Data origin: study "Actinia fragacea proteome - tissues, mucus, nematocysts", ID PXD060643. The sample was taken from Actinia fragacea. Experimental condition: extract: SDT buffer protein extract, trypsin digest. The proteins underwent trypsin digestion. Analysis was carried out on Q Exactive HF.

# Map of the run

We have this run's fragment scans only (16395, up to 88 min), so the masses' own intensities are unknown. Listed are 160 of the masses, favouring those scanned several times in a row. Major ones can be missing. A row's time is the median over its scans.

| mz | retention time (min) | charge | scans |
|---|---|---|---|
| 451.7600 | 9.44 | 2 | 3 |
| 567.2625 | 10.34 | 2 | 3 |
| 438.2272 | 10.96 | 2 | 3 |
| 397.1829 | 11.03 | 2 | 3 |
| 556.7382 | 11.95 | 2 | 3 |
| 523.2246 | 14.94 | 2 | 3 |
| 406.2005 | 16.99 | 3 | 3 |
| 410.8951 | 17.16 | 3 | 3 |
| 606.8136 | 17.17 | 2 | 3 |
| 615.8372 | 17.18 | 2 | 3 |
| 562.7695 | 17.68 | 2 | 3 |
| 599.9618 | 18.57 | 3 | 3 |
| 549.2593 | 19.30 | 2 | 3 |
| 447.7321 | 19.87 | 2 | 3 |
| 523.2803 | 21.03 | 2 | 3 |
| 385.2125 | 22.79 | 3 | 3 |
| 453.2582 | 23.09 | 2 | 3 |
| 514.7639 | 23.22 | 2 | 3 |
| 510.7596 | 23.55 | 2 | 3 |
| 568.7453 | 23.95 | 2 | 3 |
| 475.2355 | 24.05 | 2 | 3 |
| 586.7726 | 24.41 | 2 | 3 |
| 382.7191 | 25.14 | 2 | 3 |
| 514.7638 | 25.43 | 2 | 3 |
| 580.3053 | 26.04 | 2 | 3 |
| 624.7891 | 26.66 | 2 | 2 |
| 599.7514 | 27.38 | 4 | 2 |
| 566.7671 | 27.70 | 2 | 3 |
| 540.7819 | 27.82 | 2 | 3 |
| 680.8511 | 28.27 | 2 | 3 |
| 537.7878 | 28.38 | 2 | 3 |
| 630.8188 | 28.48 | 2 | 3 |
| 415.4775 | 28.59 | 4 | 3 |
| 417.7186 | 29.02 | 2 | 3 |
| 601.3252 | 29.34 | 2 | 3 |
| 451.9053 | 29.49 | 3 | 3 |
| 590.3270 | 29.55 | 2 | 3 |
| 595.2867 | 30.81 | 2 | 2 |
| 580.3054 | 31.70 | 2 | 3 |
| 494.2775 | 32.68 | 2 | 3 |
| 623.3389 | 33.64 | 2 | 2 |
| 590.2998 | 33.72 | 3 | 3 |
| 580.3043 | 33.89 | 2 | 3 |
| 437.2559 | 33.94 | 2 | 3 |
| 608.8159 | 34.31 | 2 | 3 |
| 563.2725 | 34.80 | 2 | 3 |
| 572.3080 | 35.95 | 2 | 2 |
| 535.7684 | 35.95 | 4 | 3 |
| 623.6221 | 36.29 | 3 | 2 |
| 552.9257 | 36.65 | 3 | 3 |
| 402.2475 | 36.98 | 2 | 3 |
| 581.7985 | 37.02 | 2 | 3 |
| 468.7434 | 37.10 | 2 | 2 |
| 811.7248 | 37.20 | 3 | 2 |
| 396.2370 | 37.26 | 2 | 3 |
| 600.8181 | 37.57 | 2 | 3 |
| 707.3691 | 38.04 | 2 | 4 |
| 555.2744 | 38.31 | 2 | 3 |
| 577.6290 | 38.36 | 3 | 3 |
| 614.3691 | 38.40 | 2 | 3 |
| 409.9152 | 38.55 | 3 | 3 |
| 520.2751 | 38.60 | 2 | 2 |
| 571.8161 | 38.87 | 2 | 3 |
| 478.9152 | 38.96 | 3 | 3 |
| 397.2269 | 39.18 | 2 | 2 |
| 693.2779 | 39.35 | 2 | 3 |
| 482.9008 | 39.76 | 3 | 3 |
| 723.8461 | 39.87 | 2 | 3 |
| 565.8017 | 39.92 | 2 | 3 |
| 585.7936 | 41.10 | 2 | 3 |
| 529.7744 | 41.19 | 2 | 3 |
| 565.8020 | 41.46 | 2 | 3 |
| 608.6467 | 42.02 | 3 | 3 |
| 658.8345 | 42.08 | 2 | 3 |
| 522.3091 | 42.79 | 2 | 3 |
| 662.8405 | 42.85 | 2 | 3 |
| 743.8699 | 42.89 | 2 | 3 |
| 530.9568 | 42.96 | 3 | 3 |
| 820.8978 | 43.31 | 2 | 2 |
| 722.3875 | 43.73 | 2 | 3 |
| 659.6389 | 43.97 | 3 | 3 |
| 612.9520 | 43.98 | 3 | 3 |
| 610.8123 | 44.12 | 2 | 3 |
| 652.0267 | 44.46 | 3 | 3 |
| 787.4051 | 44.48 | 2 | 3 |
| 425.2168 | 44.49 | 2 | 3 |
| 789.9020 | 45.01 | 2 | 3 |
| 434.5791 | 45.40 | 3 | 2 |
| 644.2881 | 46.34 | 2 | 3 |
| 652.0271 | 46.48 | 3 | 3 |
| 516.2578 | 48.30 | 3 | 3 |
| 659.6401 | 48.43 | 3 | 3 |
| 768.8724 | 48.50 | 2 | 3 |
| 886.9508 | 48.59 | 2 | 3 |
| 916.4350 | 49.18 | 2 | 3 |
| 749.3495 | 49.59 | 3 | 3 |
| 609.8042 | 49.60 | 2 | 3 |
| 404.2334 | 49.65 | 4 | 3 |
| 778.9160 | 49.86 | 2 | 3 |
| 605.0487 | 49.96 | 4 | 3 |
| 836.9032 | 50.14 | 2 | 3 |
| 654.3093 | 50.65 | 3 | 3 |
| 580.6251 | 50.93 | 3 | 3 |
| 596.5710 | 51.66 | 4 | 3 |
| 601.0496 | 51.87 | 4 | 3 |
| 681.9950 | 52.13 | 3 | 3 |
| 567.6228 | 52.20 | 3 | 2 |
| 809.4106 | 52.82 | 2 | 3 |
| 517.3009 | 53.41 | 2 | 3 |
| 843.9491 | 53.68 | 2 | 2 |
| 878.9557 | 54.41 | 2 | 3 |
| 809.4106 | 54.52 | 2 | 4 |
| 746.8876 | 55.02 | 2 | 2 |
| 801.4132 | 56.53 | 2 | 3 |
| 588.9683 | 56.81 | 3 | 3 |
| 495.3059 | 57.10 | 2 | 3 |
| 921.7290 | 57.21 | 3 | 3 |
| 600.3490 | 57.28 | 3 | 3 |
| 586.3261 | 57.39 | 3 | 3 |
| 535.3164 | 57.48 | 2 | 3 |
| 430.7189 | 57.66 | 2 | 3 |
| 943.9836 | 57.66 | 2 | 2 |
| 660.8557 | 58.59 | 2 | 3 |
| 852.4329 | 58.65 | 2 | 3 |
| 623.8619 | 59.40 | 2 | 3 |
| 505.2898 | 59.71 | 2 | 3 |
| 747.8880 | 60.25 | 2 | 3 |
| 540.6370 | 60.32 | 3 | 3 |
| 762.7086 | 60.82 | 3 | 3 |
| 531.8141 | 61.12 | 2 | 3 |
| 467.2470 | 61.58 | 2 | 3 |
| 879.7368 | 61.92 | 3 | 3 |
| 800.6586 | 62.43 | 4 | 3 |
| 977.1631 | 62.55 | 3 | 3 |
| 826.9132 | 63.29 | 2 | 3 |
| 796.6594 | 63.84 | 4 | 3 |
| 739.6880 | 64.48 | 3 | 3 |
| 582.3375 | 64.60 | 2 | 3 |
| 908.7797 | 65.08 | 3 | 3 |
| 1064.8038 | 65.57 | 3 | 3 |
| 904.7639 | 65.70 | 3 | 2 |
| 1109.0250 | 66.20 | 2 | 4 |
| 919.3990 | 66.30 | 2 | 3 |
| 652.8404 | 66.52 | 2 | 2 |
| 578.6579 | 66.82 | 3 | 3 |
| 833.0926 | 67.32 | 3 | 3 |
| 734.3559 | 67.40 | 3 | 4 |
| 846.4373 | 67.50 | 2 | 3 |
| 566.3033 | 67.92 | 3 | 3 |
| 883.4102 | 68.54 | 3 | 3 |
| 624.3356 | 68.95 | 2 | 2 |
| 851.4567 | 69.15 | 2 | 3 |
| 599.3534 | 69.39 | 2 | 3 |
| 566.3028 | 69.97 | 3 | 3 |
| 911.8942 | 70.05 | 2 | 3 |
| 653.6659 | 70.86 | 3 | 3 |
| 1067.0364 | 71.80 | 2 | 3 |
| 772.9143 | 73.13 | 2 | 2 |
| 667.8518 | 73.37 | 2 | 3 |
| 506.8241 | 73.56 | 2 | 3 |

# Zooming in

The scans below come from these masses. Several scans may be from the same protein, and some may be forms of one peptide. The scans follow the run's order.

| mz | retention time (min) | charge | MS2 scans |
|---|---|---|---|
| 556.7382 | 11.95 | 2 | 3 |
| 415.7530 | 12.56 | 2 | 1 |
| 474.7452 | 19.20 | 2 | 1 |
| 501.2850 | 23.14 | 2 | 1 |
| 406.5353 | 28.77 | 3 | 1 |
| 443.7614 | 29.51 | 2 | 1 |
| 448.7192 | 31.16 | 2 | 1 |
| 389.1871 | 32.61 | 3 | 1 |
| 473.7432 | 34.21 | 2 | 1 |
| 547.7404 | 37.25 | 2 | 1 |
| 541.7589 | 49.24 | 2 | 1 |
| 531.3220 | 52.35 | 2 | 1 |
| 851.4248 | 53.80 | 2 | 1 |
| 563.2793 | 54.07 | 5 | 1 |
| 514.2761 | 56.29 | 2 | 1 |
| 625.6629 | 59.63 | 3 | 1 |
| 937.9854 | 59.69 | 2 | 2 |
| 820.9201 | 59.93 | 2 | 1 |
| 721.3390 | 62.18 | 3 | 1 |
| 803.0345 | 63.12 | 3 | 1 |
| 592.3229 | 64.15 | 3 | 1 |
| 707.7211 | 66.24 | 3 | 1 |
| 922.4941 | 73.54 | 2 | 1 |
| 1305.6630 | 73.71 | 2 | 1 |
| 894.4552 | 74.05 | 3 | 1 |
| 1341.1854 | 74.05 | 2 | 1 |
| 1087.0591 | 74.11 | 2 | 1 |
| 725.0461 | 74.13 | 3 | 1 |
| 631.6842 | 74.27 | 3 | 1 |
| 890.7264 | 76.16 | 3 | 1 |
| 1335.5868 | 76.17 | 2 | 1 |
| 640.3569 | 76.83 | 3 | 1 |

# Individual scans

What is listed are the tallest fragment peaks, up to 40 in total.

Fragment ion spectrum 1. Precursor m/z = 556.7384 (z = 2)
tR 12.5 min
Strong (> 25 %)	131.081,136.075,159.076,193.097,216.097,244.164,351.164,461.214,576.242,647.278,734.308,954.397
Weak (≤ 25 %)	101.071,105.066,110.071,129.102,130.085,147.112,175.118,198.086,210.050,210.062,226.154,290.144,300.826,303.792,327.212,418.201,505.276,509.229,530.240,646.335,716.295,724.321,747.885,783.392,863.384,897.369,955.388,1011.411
Annotated peaks: none made
Top hit: unassigned

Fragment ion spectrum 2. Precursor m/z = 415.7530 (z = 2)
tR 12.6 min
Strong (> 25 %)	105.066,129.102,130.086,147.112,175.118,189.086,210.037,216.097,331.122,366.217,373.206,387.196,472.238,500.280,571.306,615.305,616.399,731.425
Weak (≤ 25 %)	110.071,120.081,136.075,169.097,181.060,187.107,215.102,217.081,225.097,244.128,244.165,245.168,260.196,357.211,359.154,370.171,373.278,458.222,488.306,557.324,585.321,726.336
Annotated peaks:
- 147.112: y1
- 260.196: y2
- 373.278: y3
- 488.306: y4
- 616.399: y5
- 731.425: y6
- 366.217: y6++
- 215.102: b2
- 458.222: b4
- 571.306: b5
- 129.102: y1-H2O
- 130.086: y1-NH3
- 357.211: y6-H2O++
- 187.107: a2
- 359.154: internal-DKD
- 472.238: internal-DKDI
Top hit: VDKDIIK (confidence 99%)
Protein: Alpha-adducin-like (LOC116296815, A0A6P8HWJ8, Actinia tenebrosa)

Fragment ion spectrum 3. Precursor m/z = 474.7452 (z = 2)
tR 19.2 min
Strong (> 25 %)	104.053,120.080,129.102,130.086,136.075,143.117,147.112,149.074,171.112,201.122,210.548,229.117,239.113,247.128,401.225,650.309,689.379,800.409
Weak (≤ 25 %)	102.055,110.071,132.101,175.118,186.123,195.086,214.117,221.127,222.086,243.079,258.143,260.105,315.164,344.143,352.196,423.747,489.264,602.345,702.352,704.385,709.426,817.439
Annotated peaks:
- 147.112: y1
- 489.264: y4
- 602.345: y5
- 689.379: y6
- 817.439: y7
- 260.105: b2
- 129.102: y1-H2O
- 130.086: y1-NH3
- 258.143: y2-H2O
- 800.409: y7-NH3
- 243.079: b2-NH3
- 315.164: internal-SLN
- 102.055: Imm-E
- 104.053: Imm-M
Top hit: MQSLNVEK (confidence 99%)
Protein: serine--tRNA ligase (LOC116300296, A0A6P8IA72, Actinia tenebrosa)

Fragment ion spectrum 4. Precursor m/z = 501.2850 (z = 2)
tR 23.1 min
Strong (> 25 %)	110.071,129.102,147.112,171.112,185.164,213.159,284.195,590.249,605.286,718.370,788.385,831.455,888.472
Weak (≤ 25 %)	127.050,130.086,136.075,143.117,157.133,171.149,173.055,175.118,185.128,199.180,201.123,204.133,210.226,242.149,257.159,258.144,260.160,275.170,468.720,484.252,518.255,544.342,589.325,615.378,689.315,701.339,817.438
Annotated peaks:
- 147.112: y1
- 275.170: y2
- 518.255: y4
- 605.286: y5
- 718.370: y6
- 831.455: y7
- 888.472: y8
- 171.112: b2
- 284.195: b3
- 129.102: y1-H2O
- 130.086: y1-NH3
- 257.159: y2-H2O
- 258.144: y2-NH3
- 701.339: y6-NH3
- 143.117: a2
- 201.123: internal-IS
Top hit: IGIISNEQK (confidence 99%)
Protein: Uncharacterized protein LOC116287120 isoform X4 (LOC116287120, A0A6P8GZL2, Actinia tenebrosa)

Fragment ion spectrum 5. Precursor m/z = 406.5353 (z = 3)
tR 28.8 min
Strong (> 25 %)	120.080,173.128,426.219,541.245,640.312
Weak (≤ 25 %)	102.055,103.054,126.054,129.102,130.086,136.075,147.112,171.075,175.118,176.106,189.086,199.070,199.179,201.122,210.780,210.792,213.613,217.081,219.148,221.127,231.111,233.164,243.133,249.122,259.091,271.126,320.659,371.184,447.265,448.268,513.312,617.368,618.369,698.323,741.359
Annotated peaks:
- 175.118: y1
- 426.219: y4
- 213.613: y4++
- 541.245: y5
- 271.126: y5++
- 640.312: y6
- 320.659: y6++
- 741.359: y7
- 371.184: y7++
- 217.081: b2
- 199.070: b2-H2O
- 102.055: a1
- 189.086: a2
- 173.128: internal-SI-CO
- 201.122: internal-SI
- 221.127: internal-FT-CO
- 231.111: internal-FT-H2O
- 249.122: internal-FT
- 120.080: Imm-F
Top hit: ESIFTVDGGHR (confidence 99%)
Protein: Prohibitin (LOC116300145, A0A6P8IE11, Actinia tenebrosa)

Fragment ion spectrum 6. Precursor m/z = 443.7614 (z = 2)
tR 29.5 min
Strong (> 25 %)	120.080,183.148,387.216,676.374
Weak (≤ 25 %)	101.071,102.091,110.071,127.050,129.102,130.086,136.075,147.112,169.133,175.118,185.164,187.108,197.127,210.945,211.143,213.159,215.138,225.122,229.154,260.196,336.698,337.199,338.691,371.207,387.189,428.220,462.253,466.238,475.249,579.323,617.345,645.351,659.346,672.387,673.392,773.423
Annotated peaks:
- 175.118: y1
- 466.238: y3
- 579.323: y4
- 676.374: y5
- 338.691: y5++
- 773.423: y6
- 387.216: y6++
- 211.143: b2
- 659.346: y5-NH3
- 183.148: a2
- 101.071: Imm-Q
- 136.075: Imm-Y
Top hit: LPPLYQR (confidence 99%)
Protein: Prohibitin (LOC116300145, A0A6P8IE11, Actinia tenebrosa)

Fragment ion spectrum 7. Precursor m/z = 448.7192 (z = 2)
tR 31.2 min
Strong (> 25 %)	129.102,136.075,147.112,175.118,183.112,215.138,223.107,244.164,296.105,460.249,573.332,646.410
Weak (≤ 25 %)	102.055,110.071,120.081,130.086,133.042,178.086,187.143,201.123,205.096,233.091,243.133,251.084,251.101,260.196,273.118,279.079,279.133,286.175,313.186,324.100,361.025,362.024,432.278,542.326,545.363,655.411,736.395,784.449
Annotated peaks:
- 175.118: y1
- 460.249: y4
- 573.332: y5
- 736.395: y6
- 324.100: b2
- 273.118: y2-NH3
- 133.042: a1
- 296.105: a2
- 136.075: Imm-Y
Top hit: C[Carbamidomethyl]YLGLDR (confidence 98%)
Protein: Uncharacterized protein LOC116307463 (LOC116307463, A0A6P8J9S9, Actinia tenebrosa)

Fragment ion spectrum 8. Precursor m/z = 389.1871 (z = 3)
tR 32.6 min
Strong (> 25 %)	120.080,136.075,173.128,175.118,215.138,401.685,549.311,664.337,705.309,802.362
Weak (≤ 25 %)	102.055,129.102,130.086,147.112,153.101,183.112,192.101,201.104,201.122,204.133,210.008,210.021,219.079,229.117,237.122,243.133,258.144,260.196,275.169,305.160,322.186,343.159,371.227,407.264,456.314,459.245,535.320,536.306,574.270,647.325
Annotated peaks:
- 175.118: y1
- 322.186: y2
- 459.245: y3
- 574.270: y4
- 705.309: y5
- 802.362: y6
- 401.685: y6++
- 305.160: y2-NH3
- 237.122: a2
- 120.080: Imm-F
- 136.075: Imm-Y
Top hit: YTVPMDHFR (confidence 99%)
Protein: phosphoenolpyruvate mutase (LOC116289673, A0A6P8HIR7, Actinia tenebrosa)

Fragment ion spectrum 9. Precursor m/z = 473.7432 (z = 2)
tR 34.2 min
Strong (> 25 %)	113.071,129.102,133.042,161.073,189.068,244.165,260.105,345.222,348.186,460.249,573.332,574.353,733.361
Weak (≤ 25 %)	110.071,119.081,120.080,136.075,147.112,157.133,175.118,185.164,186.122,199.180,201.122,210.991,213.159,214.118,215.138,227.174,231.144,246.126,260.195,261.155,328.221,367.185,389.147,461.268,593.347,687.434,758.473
Annotated peaks:
- 175.118: y1
- 345.222: y3
- 460.249: y4
- 573.332: y5
- 733.361: y6
- 367.185: y6++
- 214.118: b3
- 186.122: a3
- 389.147: internal-C[Carbamidomethyl]ID
- 133.042: Imm-C(cam)
Top hit: GGVC[Carbamidomethyl]IDLGR (confidence 99%)
Protein: D-lactate dehydrogenase (cytochrome) (LOC116286728, A0A6P8GY31, Actinia tenebrosa)
Further peaks fit a co-eluting peptide: GMAIIISNK, 2+, precursor 473.77. Ions: y1 147.112, b2 189.068, b3 260.105, y2 261.155, y3 348.186, y4 461.268, y5 574.353, y6 687.434, y7 758.473

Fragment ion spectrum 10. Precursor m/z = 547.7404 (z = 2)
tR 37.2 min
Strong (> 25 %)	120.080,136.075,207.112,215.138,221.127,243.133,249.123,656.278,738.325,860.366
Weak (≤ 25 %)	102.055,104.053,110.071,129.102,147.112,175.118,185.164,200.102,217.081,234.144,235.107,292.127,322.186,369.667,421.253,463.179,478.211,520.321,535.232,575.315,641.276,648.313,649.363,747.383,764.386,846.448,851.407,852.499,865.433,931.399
Annotated peaks:
- 175.118: y1
- 322.186: y2
- 656.278: y5
- 860.366: y7
- 931.399: y8
- 235.107: b2
- 292.127: b3
- 207.112: a2
- 120.080: Imm-F
- 136.075: Imm-Y
Top hit: YAGFSSC[Carbamidomethyl]FR (confidence 99%)
Protein: serine--tRNA ligase (LOC116300296, A0A6P8IA72, Actinia tenebrosa)

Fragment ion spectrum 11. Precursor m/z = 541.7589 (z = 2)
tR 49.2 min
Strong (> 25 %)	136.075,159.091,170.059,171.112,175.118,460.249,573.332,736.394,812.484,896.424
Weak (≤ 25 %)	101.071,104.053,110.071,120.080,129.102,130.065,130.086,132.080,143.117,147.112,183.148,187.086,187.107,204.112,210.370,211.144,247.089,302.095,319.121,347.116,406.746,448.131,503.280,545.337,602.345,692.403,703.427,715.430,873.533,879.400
Relative to scan 7, the neutral mass is about 186.08 Da heavier. Shared peaks include that scan's y1, y4, y5 and y6.
Annotated peaks:
- 175.118: y1
- 460.249: y4
- 573.332: y5
- 736.394: y6
- 896.424: y7
- 347.116: b2
- 879.400: y7-NH3
- 319.121: a2
- 136.075: Imm-Y
- 159.091: Imm-W
Top hit: WC[Carbamidomethyl]YLGLDR (confidence 99%)
Protein: Uncharacterized protein LOC116307463 (LOC116307463, A0A6P8J9S9, Actinia tenebrosa)
Further peaks fit a co-eluting peptide: AVVPLVDQLK, 2+, precursor 541.33. Ions: y1 147.112, b2 171.112, y4 503.280, y5 602.345, y6 715.430, y7 812.484

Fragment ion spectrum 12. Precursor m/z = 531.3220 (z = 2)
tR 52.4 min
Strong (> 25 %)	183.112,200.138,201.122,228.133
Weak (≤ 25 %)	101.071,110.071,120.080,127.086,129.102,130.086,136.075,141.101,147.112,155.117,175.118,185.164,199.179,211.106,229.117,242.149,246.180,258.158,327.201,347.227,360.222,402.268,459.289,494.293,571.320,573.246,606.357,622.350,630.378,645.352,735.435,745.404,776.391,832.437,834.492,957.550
Annotated peaks:
- 147.112: y1
- 246.180: y2
- 347.227: y3
- 494.293: y4
- 622.350: y5
- 735.435: y6
- 228.133: b2
- 327.201: b3
- 129.102: y1-H2O
- 130.086: y1-NH3
- 211.106: b2-NH3
- 200.138: a2
- 183.112: internal-TV-H2O
- 201.122: internal-TV
- 242.149: internal-IQ
- 101.071: Imm-Q
- 120.080: Imm-F
Top hit: NLVIQFTVK (confidence 99%)
Protein: Calreticulin (LOC116307343, A0A6P8J0L6, Actinia tenebrosa)

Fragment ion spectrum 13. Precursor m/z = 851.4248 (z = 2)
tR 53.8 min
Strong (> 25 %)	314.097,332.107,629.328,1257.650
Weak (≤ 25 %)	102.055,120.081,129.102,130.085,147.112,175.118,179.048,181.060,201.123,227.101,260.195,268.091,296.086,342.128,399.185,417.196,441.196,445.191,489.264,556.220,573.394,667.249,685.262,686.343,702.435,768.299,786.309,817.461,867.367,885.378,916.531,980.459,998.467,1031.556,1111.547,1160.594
Annotated peaks:
- 147.112: y1
- 260.195: y2
- 573.394: y5
- 702.435: y6
- 817.461: y7
- 916.531: y8
- 1031.556: y9
- 1160.594: y10
- 1257.650: y11
- 629.328: y11++
- 332.107: b3
- 445.191: b4
- 786.309: b7
- 885.378: b8
- 129.102: y1-H2O
- 130.085: y1-NH3
- 314.097: b3-H2O
- 768.299: b7-H2O
- 867.367: b8-H2O
- 102.055: a1
- 417.196: a4
- 201.123: internal-TV
- 227.101: internal-PE
- 342.128: internal-PED
- 441.196: internal-PEDV
- 556.220: internal-PEDVD
- 685.262: internal-PEDVDE
Top hit: ESDIPEDVDETVIIK (confidence 99%)
Protein: Alpha-adducin-like (LOC116296815, A0A6P8HWJ8, Actinia tenebrosa)

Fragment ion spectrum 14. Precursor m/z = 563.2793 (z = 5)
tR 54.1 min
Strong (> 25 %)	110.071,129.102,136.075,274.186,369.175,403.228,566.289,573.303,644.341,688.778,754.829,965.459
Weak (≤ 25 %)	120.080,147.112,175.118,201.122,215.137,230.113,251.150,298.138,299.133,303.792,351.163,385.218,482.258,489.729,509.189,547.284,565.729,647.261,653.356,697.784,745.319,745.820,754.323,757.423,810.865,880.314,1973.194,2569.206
Annotated peaks:
- 175.118: y1
- 274.186: y2
- 403.228: y3
- 566.289: y4
- 965.459: y8
- 547.284: y9++
- 653.356: y11++
- 880.314: b7
- 509.189: b8++
- 565.729: b9++
- 647.261: b10++
- 697.784: b11++
- 754.323: b12++
- 810.865: b13++
- 385.218: y3-H2O
- 688.778: b11-H2O++
- 745.319: b12-H2O++
- 745.820: b12-NH3++
- 215.137: internal-TL
- 251.150: internal-HL
- 299.133: internal-PSN
- 110.071: Imm-H
- 136.075: Imm-Y
Top hit: C[Carbamidomethyl]KDDEMTHLYTLIVKPSNTYEVR (confidence 98%)
Protein: Calreticulin (LOC116307343, A0A6P8J0L6, Actinia tenebrosa)

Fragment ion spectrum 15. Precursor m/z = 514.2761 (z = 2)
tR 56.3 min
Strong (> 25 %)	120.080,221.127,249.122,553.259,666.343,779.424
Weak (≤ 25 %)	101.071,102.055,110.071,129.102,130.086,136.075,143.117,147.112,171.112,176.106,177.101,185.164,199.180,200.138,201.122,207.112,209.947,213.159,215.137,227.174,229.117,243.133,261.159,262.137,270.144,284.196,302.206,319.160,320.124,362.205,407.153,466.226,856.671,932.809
Annotated peaks:
- 147.112: y1
- 262.137: y2
- 319.160: y3
- 466.226: y4
- 553.259: y5
- 666.343: y6
- 779.424: y7
- 249.122: b2
- 362.205: b3
- 129.102: y1-H2O
- 130.086: y1-NH3
- 221.127: a2
- 199.180: internal-LI-CO
- 201.122: internal-IS
- 227.174: internal-LI
- 261.159: internal-FL
- 320.124: internal-FGD
- 407.153: internal-SFGD
- 120.080: Imm-F
Top hit: TFLISFGDK (confidence 99%)
Protein: ATP synthase subunit gamma (LOC116297776, A0A6P8IB12, Actinia tenebrosa)

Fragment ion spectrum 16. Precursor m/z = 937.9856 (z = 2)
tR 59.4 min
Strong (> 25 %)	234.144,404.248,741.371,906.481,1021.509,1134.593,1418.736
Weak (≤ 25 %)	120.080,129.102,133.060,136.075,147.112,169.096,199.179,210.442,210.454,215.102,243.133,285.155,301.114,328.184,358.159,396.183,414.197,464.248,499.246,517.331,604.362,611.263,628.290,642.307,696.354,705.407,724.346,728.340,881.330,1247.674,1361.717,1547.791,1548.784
Annotated peaks:
- 147.112: y1
- 234.144: y2
- 404.248: y4
- 517.331: y5
- 604.362: y6
- 705.407: y7
- 906.481: y10
- 1021.509: y11
- 1134.593: y12
- 1247.674: y13
- 1361.717: y14
- 1418.736: y15
- 1547.791: y16
- 215.102: b2
- 328.184: b3
- 628.290: b6
- 741.371: b7
- 129.102: y1-H2O
- 611.263: b6-NH3
- 724.346: b7-NH3
- 243.133: internal-IE
- 285.155: internal-GNL
- 301.114: internal-EGN
- 358.159: internal-DIE
- 414.197: internal-IEGN
- 1548.784: y16 M+1
Top hit: VDIEGNLIDGGSTSLGISK (confidence 99%)
Protein: Alpha-adducin-like (LOC116296815, A0A6P8HWJ8, Actinia tenebrosa)

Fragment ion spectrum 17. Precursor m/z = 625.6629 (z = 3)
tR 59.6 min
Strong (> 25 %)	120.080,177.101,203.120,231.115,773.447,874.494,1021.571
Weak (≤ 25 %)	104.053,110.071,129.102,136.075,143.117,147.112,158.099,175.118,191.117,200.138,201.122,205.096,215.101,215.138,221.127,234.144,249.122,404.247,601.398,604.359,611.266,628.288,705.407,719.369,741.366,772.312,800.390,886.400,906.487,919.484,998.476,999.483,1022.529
Same neutral mass as scan 16, at another charge and at about the same time. Recurring here: scan 16's b6, b7, y1, y2, y4, y6, y7 and y10.
Annotated peaks:
- 147.112: y1
- 234.144: y2
- 404.247: y4
- 604.359: y6
- 705.407: y7
- 906.487: y10
- 215.101: b2
- 628.288: b6
- 741.366: b7
- 129.102: y1-H2O
- 611.266: b6-NH3
Top hit: VDIEGNLIDGGSTSLGISK (confidence 99%)
Protein: Alpha-adducin-like (LOC116296815, A0A6P8HWJ8, Actinia tenebrosa)

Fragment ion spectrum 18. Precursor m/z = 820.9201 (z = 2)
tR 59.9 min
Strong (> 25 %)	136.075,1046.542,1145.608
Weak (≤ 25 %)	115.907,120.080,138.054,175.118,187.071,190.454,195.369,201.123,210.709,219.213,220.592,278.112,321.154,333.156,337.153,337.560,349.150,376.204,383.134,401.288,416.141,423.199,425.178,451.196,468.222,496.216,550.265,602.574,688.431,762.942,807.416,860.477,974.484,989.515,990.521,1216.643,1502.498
Annotated peaks:
- 175.118: y1
- 401.288: y3
- 688.431: y6
- 860.477: y8
- 989.515: y9
- 1046.542: y10
- 1145.608: y11
- 1216.643: y12
- 278.112: b3
- 425.178: b4
- 496.216: b5
- 468.222: a5
- 187.071: internal-GE
- 201.123: internal-SI
- 120.080: Imm-F
- 136.075: Imm-Y
Top hit: GGYFAVGEGDSSILIR (confidence 99%)
Protein: Spermatogenesis-associated protein 20-like (LOC116302051, A0A6P8IKZ6, Actinia tenebrosa)

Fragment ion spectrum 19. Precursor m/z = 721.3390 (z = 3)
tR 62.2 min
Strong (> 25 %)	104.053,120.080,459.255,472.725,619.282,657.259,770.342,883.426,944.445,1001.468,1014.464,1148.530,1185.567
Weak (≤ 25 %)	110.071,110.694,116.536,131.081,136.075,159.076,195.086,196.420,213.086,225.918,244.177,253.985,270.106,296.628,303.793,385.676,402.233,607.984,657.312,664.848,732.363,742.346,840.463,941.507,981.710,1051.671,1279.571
Annotated peaks:
- 402.233: y4
- 459.255: y5
- 619.282: y6
- 732.363: y7
- 944.445: y9
- 472.725: y9++
- 1001.468: y10
- 1148.530: y11
- 1279.571: y12
- 195.086: b2
- 657.259: b6
- 770.342: b7
- 385.676: b7++
- 883.426: b8
- 1014.464: b9
- 742.346: a7
- 131.081: internal-GT-CO
- 159.076: internal-GT
- 213.086: internal-PD
- 270.106: internal-GPD
- 104.053: Imm-M
- 110.071: Imm-H
- 120.080: Imm-F
- 136.075: Imm-Y
Top hit: HGDSPYLIMFGPDIC[Carbamidomethyl]GPGTK (confidence 99%)
Protein: Calreticulin (LOC116307343, A0A6P8J0L6, Actinia tenebrosa)

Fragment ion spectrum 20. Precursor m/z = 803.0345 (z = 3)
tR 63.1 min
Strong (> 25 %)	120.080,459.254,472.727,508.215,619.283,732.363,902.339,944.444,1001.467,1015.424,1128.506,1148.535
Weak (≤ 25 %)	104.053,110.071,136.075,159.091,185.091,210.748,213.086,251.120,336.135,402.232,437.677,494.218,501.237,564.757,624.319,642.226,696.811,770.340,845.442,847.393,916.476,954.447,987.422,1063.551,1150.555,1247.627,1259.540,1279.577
Relative to scan 19, the neutral mass is about 245.09 Da heavier. Recurring here: that scan's y5, y6, y7, y9, y9++, y10, y11 and y12. Shifted by that mass, divided by the ion's charge: scan 19's b6 to 902.339 (b8 here), b7 to 1015.424 (b9 here), b7++ to 508.215 (b9++ here), b8 to 1128.506 (b10 here), b9 to 1259.540 (b11 here).
Annotated peaks:
- 402.232: y4
- 459.254: y5
- 619.283: y6
- 732.363: y7
- 847.393: y8
- 944.444: y9
- 472.727: y9++
- 1001.467: y10
- 501.237: y10++
- 1148.535: y11
- 1279.577: y12
- 642.226: b6
- 902.339: b8
- 1015.424: b9
- 508.215: b9++
- 1128.506: b10
- 564.757: b10++
- 1259.540: b11
- 185.091: internal-SP
- 213.086: internal-PD
- 336.135: internal-MFG
- 104.053: Imm-M
- 110.071: Imm-H
- 120.080: Imm-F
- 136.075: Imm-Y
Top hit: NMHGDSPYLIMFGPDIC[Carbamidomethyl]GPGTK (confidence 99%)
Protein: Calreticulin (LOC116307343, A0A6P8J0L6, Actinia tenebrosa)

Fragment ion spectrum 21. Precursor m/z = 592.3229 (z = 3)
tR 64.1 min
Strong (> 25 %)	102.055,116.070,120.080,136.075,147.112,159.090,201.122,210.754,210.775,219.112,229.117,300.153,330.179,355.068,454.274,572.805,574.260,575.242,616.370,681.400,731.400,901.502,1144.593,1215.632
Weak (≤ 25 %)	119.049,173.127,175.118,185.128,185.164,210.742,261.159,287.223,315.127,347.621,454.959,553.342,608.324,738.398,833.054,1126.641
Annotated peaks:
- 175.118: y1
- 616.370: y5
- 731.400: y6
- 901.502: y8
- 1144.593: y10
- 572.805: y10++
- 1215.632: y11
- 608.324: y11++
- 738.398: y13++
- 229.117: b2
- 300.153: b3
- 201.122: a2
- 185.128: internal-IA
- 219.112: internal-AF
- 261.159: internal-FI
- 102.055: Imm-E
- 120.080: Imm-F
- 159.090: Imm-W
Top hit: VEAFIAGWGLDEALKR (confidence 99%)
Protein: phosphoenolpyruvate mutase (LOC116289673, A0A6P8HIR7, Actinia tenebrosa)

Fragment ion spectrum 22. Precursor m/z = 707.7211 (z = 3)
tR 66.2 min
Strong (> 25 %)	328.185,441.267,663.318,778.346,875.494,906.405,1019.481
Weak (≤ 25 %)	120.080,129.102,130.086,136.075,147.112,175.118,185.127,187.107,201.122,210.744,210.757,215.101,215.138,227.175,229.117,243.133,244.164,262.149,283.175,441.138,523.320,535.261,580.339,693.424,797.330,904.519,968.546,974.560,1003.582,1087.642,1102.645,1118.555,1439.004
Annotated peaks:
- 175.118: y1
- 262.149: y2
- 535.261: y4
- 663.318: y6
- 778.346: y7
- 906.405: y8
- 1019.481: y9
- 1118.555: y10
- 580.339: b6
- 693.424: b7
- 904.519: b10
- 1003.582: b11
- 1102.645: b12
- 523.320: internal-PNVVI
Top hit: IGPNVVIGPGVVIQDGAC[Carbamidomethyl]LSR (confidence 99%)
Protein: mannose-1-phosphate guanylyltransferase (LOC116298247, A0A6P8I3R2, Actinia tenebrosa)
Further peaks fit a co-eluting peptide: DVIIVPGYGLAVAK, 2+, precursor 707.92. Ions: y1 147.112, b2 215.101, b3 328.185, b4 441.267, y9 875.494, y10 974.560, y11 1087.642

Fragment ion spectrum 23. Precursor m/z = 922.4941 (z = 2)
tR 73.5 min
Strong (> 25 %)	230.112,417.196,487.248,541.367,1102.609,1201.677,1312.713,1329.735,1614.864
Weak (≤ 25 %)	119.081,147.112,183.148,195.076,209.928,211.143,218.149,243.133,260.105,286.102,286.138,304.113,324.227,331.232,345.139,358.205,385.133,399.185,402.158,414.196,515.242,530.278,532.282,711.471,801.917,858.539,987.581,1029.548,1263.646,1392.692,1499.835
Annotated peaks:
- 147.112: y1
- 218.149: y2
- 331.232: y3
- 541.367: y5
- 711.471: y7
- 858.539: y8
- 987.581: y9
- 1102.609: y10
- 1201.677: y11
- 1329.735: y12
- 1499.835: y14
- 1614.864: y15
- 230.112: b2
- 345.139: b3
- 402.158: b4
- 515.242: b5
- 1312.713: y12-NH3
- 385.133: b4-NH3
- 487.248: a5
- 183.148: internal-LP-CO
- 211.143: internal-LP
- 286.138: internal-DGI
- 324.227: internal-LPI
- 414.196: internal-QDGI
Top hit: TQDGIQVDEFGLPILAK (confidence 99%)
Protein: Charged multivesicular body protein 5 (LOC116302441, A0A6P8ILD7, Actinia tenebrosa)

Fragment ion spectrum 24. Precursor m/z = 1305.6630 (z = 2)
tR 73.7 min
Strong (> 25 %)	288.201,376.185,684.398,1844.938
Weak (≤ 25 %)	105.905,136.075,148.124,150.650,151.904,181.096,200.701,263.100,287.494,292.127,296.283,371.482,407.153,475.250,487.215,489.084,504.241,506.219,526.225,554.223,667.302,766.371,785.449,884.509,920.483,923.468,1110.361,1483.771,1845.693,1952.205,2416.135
Annotated peaks:
- 288.201: y2
- 684.398: y6
- 785.449: y7
- 884.509: y8
- 1483.771: y16
- 1844.938: y19
- 292.127: b2
- 407.153: b3
- 554.223: b4
- 667.302: b5
- 766.371: b6
- 526.225: a4
- 263.100: internal-DF
- 376.185: internal-DFL
- 475.250: internal-DFLV
- 504.241: internal-QDFL
- 136.075: Imm-Y
Top hit: YQDFLVPTYGGNAGGSVVTPIADIR (confidence 90%)
Protein: Alpha-adducin-like (LOC116296815, A0A6P8HWJ8, Actinia tenebrosa)

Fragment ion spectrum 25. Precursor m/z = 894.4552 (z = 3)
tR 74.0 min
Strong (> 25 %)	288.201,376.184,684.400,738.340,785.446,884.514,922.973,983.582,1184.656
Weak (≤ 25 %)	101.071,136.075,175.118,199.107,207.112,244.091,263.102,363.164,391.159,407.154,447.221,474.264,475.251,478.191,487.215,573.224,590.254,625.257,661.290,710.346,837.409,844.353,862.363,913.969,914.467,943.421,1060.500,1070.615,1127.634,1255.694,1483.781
Compared with scan 24, the neutral mass is about 71.03 Da heavier. The peaks in common include scan 24's y2, y6, y7, y8 and y16. Moved by the same mass: scan 24's b2 to 363.164 (b3 here), b3 to 478.191 (b4 here), b4 to 625.257 (b5 here), b5 to 738.340 (b6 here), b6 to 837.409 (b7 here).
Annotated peaks:
- 175.118: y1
- 288.201: y2
- 474.264: y4
- 684.400: y6
- 785.446: y7
- 884.514: y8
- 983.582: y9
- 1070.615: y10
- 1127.634: y11
- 1184.656: y12
- 1255.694: y13
- 1483.781: y16
- 922.973: y19++
- 363.164: b3
- 478.191: b4
- 625.257: b5
- 738.340: b6
- 837.409: b7
- 913.969: y19-H2O++
- 914.467: y19-NH3++
- 207.112: a2
- 710.346: a6
- 199.107: internal-PT
- 244.091: internal-QD
- 263.102: internal-DF
- 376.184: internal-DFL
- 391.159: internal-QDF
- 407.154: internal-YQD
- 475.251: internal-DFLV
- 590.254: internal-PTYGGN
- 101.071: Imm-Q
- 136.075: Imm-Y
Top hit: AYQDFLVPTYGGNAGGSVVTPIADIR (confidence 99%)
Protein: Alpha-adducin-like (LOC116296815, A0A6P8HWJ8, Actinia tenebrosa)

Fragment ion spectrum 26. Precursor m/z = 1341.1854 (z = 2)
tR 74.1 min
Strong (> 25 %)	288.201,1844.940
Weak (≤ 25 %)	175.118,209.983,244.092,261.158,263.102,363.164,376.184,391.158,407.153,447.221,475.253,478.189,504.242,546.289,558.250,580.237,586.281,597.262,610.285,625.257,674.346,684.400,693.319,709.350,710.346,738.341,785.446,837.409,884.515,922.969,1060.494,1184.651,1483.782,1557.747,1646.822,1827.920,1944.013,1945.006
Same neutral mass as scan 25, at another charge and at about the same time. The peaks in common include scan 25's y1, y2, y6, y7, y8, y12, y16 and y19++.
Annotated peaks:
- 175.118: y1
- 288.201: y2
- 684.400: y6
- 785.446: y7
- 884.515: y8
- 1184.651: y12
- 1483.782: y16
- 1844.940: y19
- 922.969: y19++
- 1944.013: y20
- 363.164: b3
- 478.189: b4
- 625.257: b5
- 738.341: b6
- 837.409: b7
- 1827.920: y19-NH3
- 597.262: a5
- 710.346: a6
- 244.092: internal-QD
- 261.158: internal-FL
- 263.102: internal-DF
- 376.184: internal-DFL
- 391.158: internal-QDF
- 407.153: internal-YQD
- 475.253: internal-DFLV
- 504.242: internal-QDFL
- 1945.006: y20 M+1
Top hit: AYQDFLVPTYGGNAGGSVVTPIADIR (confidence 99%)
Protein: Alpha-adducin-like (LOC116296815, A0A6P8HWJ8, Actinia tenebrosa)

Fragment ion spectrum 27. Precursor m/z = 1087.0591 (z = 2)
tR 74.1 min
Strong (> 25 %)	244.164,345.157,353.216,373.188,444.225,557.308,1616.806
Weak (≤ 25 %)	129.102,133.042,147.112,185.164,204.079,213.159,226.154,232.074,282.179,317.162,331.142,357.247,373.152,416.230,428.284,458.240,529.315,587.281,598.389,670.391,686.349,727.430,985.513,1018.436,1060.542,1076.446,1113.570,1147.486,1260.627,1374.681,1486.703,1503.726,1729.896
Annotated peaks:
- 147.112: y1
- 244.164: y2
- 357.247: y3
- 428.284: y4
- 598.389: y6
- 727.430: y7
- 985.513: y9
- 1113.570: y10
- 1374.681: y12
- 1503.726: y13
- 1616.806: y14
- 1729.896: y15
- 213.159: b2
- 373.188: b3
- 444.225: b4
- 557.308: b5
- 670.391: b6
- 1060.542: b9
- 129.102: y1-H2O
- 226.154: y2-H2O
- 1486.703: y13-NH3
- 185.164: a2
- 416.230: a4
- 529.315: a5
- 204.079: internal-C[Carbamidomethyl]A-CO
- 232.074: internal-C[Carbamidomethyl]A
- 282.179: internal-AIP
- 345.157: internal-IC[Carbamidomethyl]A
- 458.240: internal-IC[Carbamidomethyl]AI
- 133.042: Imm-C(cam)
Top hit: VIC[Carbamidomethyl]AILENFQEEEGIAIPK (confidence 99%)
Protein: serine--tRNA ligase (LOC116300296, A0A6P8IA72, Actinia tenebrosa)

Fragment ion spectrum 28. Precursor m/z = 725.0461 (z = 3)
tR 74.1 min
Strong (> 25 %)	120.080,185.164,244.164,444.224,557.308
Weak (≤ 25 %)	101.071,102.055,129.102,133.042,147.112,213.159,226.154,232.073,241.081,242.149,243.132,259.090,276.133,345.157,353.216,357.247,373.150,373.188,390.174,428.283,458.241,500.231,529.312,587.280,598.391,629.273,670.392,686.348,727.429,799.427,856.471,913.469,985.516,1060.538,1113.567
The same neutral mass as scan 27, in a different charge state and at about the same time. Shared peaks include scan 27's y1, y2, y3, y4, y6, y7, y9 and y10.
Annotated peaks:
- 147.112: y1
- 244.164: y2
- 357.247: y3
- 428.283: y4
- 598.391: y6
- 727.429: y7
- 856.471: y8
- 985.516: y9
- 1113.567: y10
- 213.159: b2
- 373.188: b3
- 444.224: b4
- 557.308: b5
- 670.392: b6
- 799.427: b7
- 913.469: b8
- 1060.538: b9
- 129.102: y1-H2O
- 226.154: y2-H2O
- 185.164: a2
- 529.312: a5
- 232.073: internal-C[Carbamidomethyl]A
- 241.081: internal-EE-H2O
- 242.149: internal-GIA
- 243.132: internal-LE
- 259.090: internal-EE
- 276.133: internal-FQ
- 345.157: internal-IC[Carbamidomethyl]A
- 390.174: internal-NFQ
- 458.241: internal-IC[Carbamidomethyl]AI
- 101.071: Imm-Q
- 102.055: Imm-E
- 120.080: Imm-F
- 133.042: Imm-C(cam)
Top hit: VIC[Carbamidomethyl]AILENFQEEEGIAIPK (confidence 99%)
Protein: serine--tRNA ligase (LOC116300296, A0A6P8IA72, Actinia tenebrosa)

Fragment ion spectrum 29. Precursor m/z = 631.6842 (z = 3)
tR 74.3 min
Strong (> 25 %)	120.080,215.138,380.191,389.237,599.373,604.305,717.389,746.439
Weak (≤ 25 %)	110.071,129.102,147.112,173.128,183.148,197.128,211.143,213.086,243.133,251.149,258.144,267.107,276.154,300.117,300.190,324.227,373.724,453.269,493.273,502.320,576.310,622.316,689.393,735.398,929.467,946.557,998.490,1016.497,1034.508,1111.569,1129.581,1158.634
Annotated peaks:
- 147.112: y1
- 276.154: y2
- 389.237: y3
- 502.320: y4
- 599.373: y5
- 300.190: y5++
- 746.439: y6
- 373.724: y6++
- 946.557: y8
- 1158.634: y10
- 243.133: b2
- 622.316: b5
- 735.398: b6
- 1034.508: b9
- 129.102: y1-H2O
- 258.144: y2-H2O
- 604.305: b5-H2O
- 717.389: b6-H2O
- 929.467: b8-H2O
- 1016.497: b9-H2O
- 1129.581: b10-H2O
- 215.138: a2
- 183.148: internal-IP-CO
- 211.143: internal-IP
- 213.086: internal-PD
- 251.149: internal-HI
- 267.107: internal-EH
- 300.117: internal-PDS
- 324.227: internal-PIL
- 380.191: internal-LEH
- 453.269: internal-PILE
- 493.273: internal-LLEH
- 110.071: Imm-H
- 120.080: Imm-F
Top hit: ELLEHIPDSLFPILEK (confidence 99%)
Protein: Uncharacterized protein LOC116290211 (LOC116290211, A0A6P8H9E5, Actinia tenebrosa)

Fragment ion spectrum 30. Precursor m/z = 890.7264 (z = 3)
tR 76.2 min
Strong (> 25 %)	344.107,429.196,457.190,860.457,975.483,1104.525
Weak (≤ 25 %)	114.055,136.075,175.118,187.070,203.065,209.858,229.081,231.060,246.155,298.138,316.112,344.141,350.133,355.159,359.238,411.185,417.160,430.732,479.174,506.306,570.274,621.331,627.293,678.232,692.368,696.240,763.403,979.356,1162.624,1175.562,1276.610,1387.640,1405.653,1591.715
Annotated peaks:
- 175.118: y1
- 246.155: y2
- 359.238: y3
- 506.306: y4
- 621.331: y5
- 692.368: y6
- 763.403: y7
- 860.457: y8
- 430.732: y8++
- 975.483: y9
- 1104.525: y10
- 1175.562: y11
- 1276.610: y12
- 1405.653: y13
- 1591.715: y15
- 114.055: b1
- 229.081: b2
- 344.107: b3
- 457.190: b4
- 570.274: b5
- 627.293: b6
- 1387.640: y13-H2O
- 316.112: a3
- 429.196: a4
- 187.070: internal-GE
- 203.065: internal-DS
- 231.060: internal-DD
- 344.141: internal-DDL
- 350.133: internal-YGE
- 355.159: internal-DPAA
- 417.160: internal-GEET
- 479.174: internal-YGEE
- 136.075: Imm-Y
Top hit: [Acetyl]-ADDLLGDSSYGEETAEDPAADFLAR (confidence 99%)
Protein: Clathrin light chain (LOC116291956, A0A6P8HQW3, Actinia tenebrosa)

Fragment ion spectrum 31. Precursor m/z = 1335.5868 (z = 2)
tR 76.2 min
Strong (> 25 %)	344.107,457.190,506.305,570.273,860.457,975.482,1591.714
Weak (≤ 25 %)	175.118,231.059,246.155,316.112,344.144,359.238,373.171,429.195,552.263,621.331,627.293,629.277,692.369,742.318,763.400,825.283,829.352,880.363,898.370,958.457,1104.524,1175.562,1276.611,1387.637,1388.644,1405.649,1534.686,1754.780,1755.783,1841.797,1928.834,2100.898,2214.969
The same neutral mass as scan 30, at another charge and at about the same time. Recurring here: scan 30's y7, y8, y9, y10, y11, y12, y13 and y15.
Annotated peaks:
- 175.118: y1
- 246.155: y2
- 359.238: y3
- 506.305: y4
- 621.331: y5
- 692.369: y6
- 763.400: y7
- 860.457: y8
- 975.482: y9
- 1104.524: y10
- 1175.562: y11
- 1276.611: y12
- 1405.649: y13
- 1534.686: y14
- 1591.714: y15
- 1754.780: y16
- 1841.797: y17
- 1928.834: y18
- 2100.898: y20
- 344.107: b3
- 457.190: b4
- 570.273: b5
- 627.293: b6
- 742.318: b7
- 829.352: b8
- 958.457: y9-NH3
- 1387.637: y13-H2O
- 552.263: b5-H2O
- 898.370: b9-H2O
- 316.112: a3
- 429.195: a4
- 231.059: internal-DD
- 344.144: internal-DDL
- 373.171: internal-LGDS
- 1388.644: y13-H2O M+1
- 1755.783: y16 M+1
Top hit: [Acetyl]-ADDLLGDSSYGEETAEDPAADFLAR (confidence 99%)
Protein: Clathrin light chain (LOC116291956, A0A6P8HQW3, Actinia tenebrosa)

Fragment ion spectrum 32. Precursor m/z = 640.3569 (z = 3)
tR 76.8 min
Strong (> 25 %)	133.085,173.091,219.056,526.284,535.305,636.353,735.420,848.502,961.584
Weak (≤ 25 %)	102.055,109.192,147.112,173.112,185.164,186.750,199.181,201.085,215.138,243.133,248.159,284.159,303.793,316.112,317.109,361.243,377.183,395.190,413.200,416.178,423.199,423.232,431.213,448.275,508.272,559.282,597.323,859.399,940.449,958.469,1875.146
Annotated peaks:
- 147.112: y1
- 248.159: y2
- 361.243: y3
- 448.275: y4
- 535.305: y5
- 636.353: y6
- 735.420: y7
- 848.502: y8
- 961.584: y9
- 243.133: b2
- 431.213: b4
- 859.399: b8
- 958.469: b9
- 413.200: b4-H2O
- 526.284: b5-H2O
- 597.323: b6-H2O
- 940.449: b9-H2O
- 102.055: a1
- 215.138: a2
- 173.091: internal-AE-CO
- 201.085: internal-AE
- 316.112: internal-AED
Top hit: ELSTIAEDVIIVTSSLTK (confidence 99%)
Protein: Coatomer subunit gamma (LOC116298365, A0A6P8I446, Actinia tenebrosa)

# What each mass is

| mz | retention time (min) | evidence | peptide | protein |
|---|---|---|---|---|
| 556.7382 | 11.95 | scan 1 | not assigned | - |
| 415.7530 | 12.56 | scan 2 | VDKDIIK | Alpha-adducin-like (A0A6P8HWJ8) |
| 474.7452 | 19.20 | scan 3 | MQSLNVEK | serine--tRNA ligase (A0A6P8IA72) |
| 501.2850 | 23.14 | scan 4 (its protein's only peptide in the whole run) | IGIISNEQK | Uncharacterized protein LOC116287120 isoform X4 (A0A6P8GZL2) (rests on one peptide) |
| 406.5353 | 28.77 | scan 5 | ESIFTVDGGHR | Prohibitin (A0A6P8IE11) |
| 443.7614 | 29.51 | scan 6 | LPPLYQR | Prohibitin (A0A6P8IE11) |
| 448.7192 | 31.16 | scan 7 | C[Carbamidomethyl]YLGLDR | Uncharacterized protein LOC116307463 (A0A6P8J9S9) |
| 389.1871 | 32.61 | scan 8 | YTVPMDHFR | phosphoenolpyruvate mutase (A0A6P8HIR7) |
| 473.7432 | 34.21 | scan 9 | GGVC[Carbamidomethyl]IDLGR | D-lactate dehydrogenase (cytochrome) (A0A6P8GY31) |
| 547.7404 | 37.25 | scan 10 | YAGFSSC[Carbamidomethyl]FR | serine--tRNA ligase (A0A6P8IA72) |
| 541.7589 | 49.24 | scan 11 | WC[Carbamidomethyl]YLGLDR | Uncharacterized protein LOC116307463 (A0A6P8J9S9) |
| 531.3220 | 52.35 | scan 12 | NLVIQFTVK | Calreticulin (A0A6P8J0L6) |
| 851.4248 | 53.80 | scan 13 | ESDIPEDVDETVIIK | Alpha-adducin-like (A0A6P8HWJ8) |
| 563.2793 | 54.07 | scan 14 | C[Carbamidomethyl]KDDEMTHLYTLIVKPSNTYEVR | Calreticulin (A0A6P8J0L6) |
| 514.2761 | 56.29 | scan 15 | TFLISFGDK | ATP synthase subunit gamma (A0A6P8IB12) |
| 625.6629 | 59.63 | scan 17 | VDIEGNLIDGGSTSLGISK | Alpha-adducin-like (A0A6P8HWJ8) |
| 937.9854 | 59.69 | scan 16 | VDIEGNLIDGGSTSLGISK | Alpha-adducin-like (A0A6P8HWJ8) |
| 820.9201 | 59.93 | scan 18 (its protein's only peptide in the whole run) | GGYFAVGEGDSSILIR | Spermatogenesis-associated protein 20-like (A0A6P8IKZ6) (rests on one peptide) |
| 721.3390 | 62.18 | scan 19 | HGDSPYLIMFGPDIC[Carbamidomethyl]GPGTK | Calreticulin (A0A6P8J0L6) |
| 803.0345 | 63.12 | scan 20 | NMHGDSPYLIMFGPDIC[Carbamidomethyl]GPGTK | Calreticulin (A0A6P8J0L6) |
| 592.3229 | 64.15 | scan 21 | VEAFIAGWGLDEALKR | phosphoenolpyruvate mutase (A0A6P8HIR7) |
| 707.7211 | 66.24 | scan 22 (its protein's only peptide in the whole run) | IGPNVVIGPGVVIQDGAC[Carbamidomethyl]LSR | mannose-1-phosphate guanylyltransferase (A0A6P8I3R2) (rests on one peptide) |
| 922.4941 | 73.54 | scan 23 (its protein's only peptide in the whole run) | TQDGIQVDEFGLPILAK | Charged multivesicular body protein 5 (A0A6P8ILD7) (rests on one peptide) |
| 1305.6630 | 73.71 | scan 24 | YQDFLVPTYGGNAGGSVVTPIADIR | Alpha-adducin-like (A0A6P8HWJ8) |
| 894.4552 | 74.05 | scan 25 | AYQDFLVPTYGGNAGGSVVTPIADIR | Alpha-adducin-like (A0A6P8HWJ8) |
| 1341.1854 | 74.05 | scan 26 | AYQDFLVPTYGGNAGGSVVTPIADIR | Alpha-adducin-like (A0A6P8HWJ8) |
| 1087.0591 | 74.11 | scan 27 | VIC[Carbamidomethyl]AILENFQEEEGIAIPK | serine--tRNA ligase (A0A6P8IA72) |
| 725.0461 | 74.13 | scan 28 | VIC[Carbamidomethyl]AILENFQEEEGIAIPK | serine--tRNA ligase (A0A6P8IA72) |
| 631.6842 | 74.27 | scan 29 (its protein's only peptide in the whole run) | ELLEHIPDSLFPILEK | Uncharacterized protein LOC116290211 (A0A6P8H9E5) (rests on one peptide) |
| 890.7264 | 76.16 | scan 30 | [Acetyl]-ADDLLGDSSYGEETAEDPAADFLAR | Clathrin light chain (A0A6P8HQW3) |
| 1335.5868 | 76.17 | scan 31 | [Acetyl]-ADDLLGDSSYGEETAEDPAADFLAR | Clathrin light chain (A0A6P8HQW3) |
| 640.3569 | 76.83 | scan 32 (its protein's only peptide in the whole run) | ELSTIAEDVIIVTSSLTK | Coatomer subunit gamma (A0A6P8I446) (rests on one peptide) |

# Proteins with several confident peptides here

- Scans 2, 13, 16, 17, 24, 25 and 26: 5 peptides of Alpha-adducin-like (LOC116296815, A0A6P8HWJ8, Actinia tenebrosa). These scans cover residues 79-104, 173-191, 434-448 and 455-461 of its 629 residues.
- Scans 3, 10, 27 and 28: 3 peptides of serine--tRNA ligase (LOC116300296, A0A6P8IA72, Actinia tenebrosa). These scans cover residues 291-299, 433-451 and 503-510 of its 510 residues.
- Scans 5 and 6: 2 peptides of Prohibitin (LOC116300145, A0A6P8IE11, Actinia tenebrosa). These scans cover residues 38-48 and 116-122 of its 298 residues.
- Scans 7 and 11: 2 peptides of Uncharacterized protein LOC116307463 (LOC116307463, A0A6P8J9S9, Actinia tenebrosa). These scans cover residues 23-30 of its 188 residues.
- Scans 8 and 21: 2 peptides of phosphoenolpyruvate mutase (LOC116289673, A0A6P8HIR7, Actinia tenebrosa). These scans cover residues 184-199 and 244-252 of its 319 residues.
- Scans 12, 14, 19 and 20: 4 peptides of Calreticulin (LOC116307343, A0A6P8J0L6, Actinia tenebrosa). These scans cover residues 89-97, 120-141 and 162-184 of its 439 residues.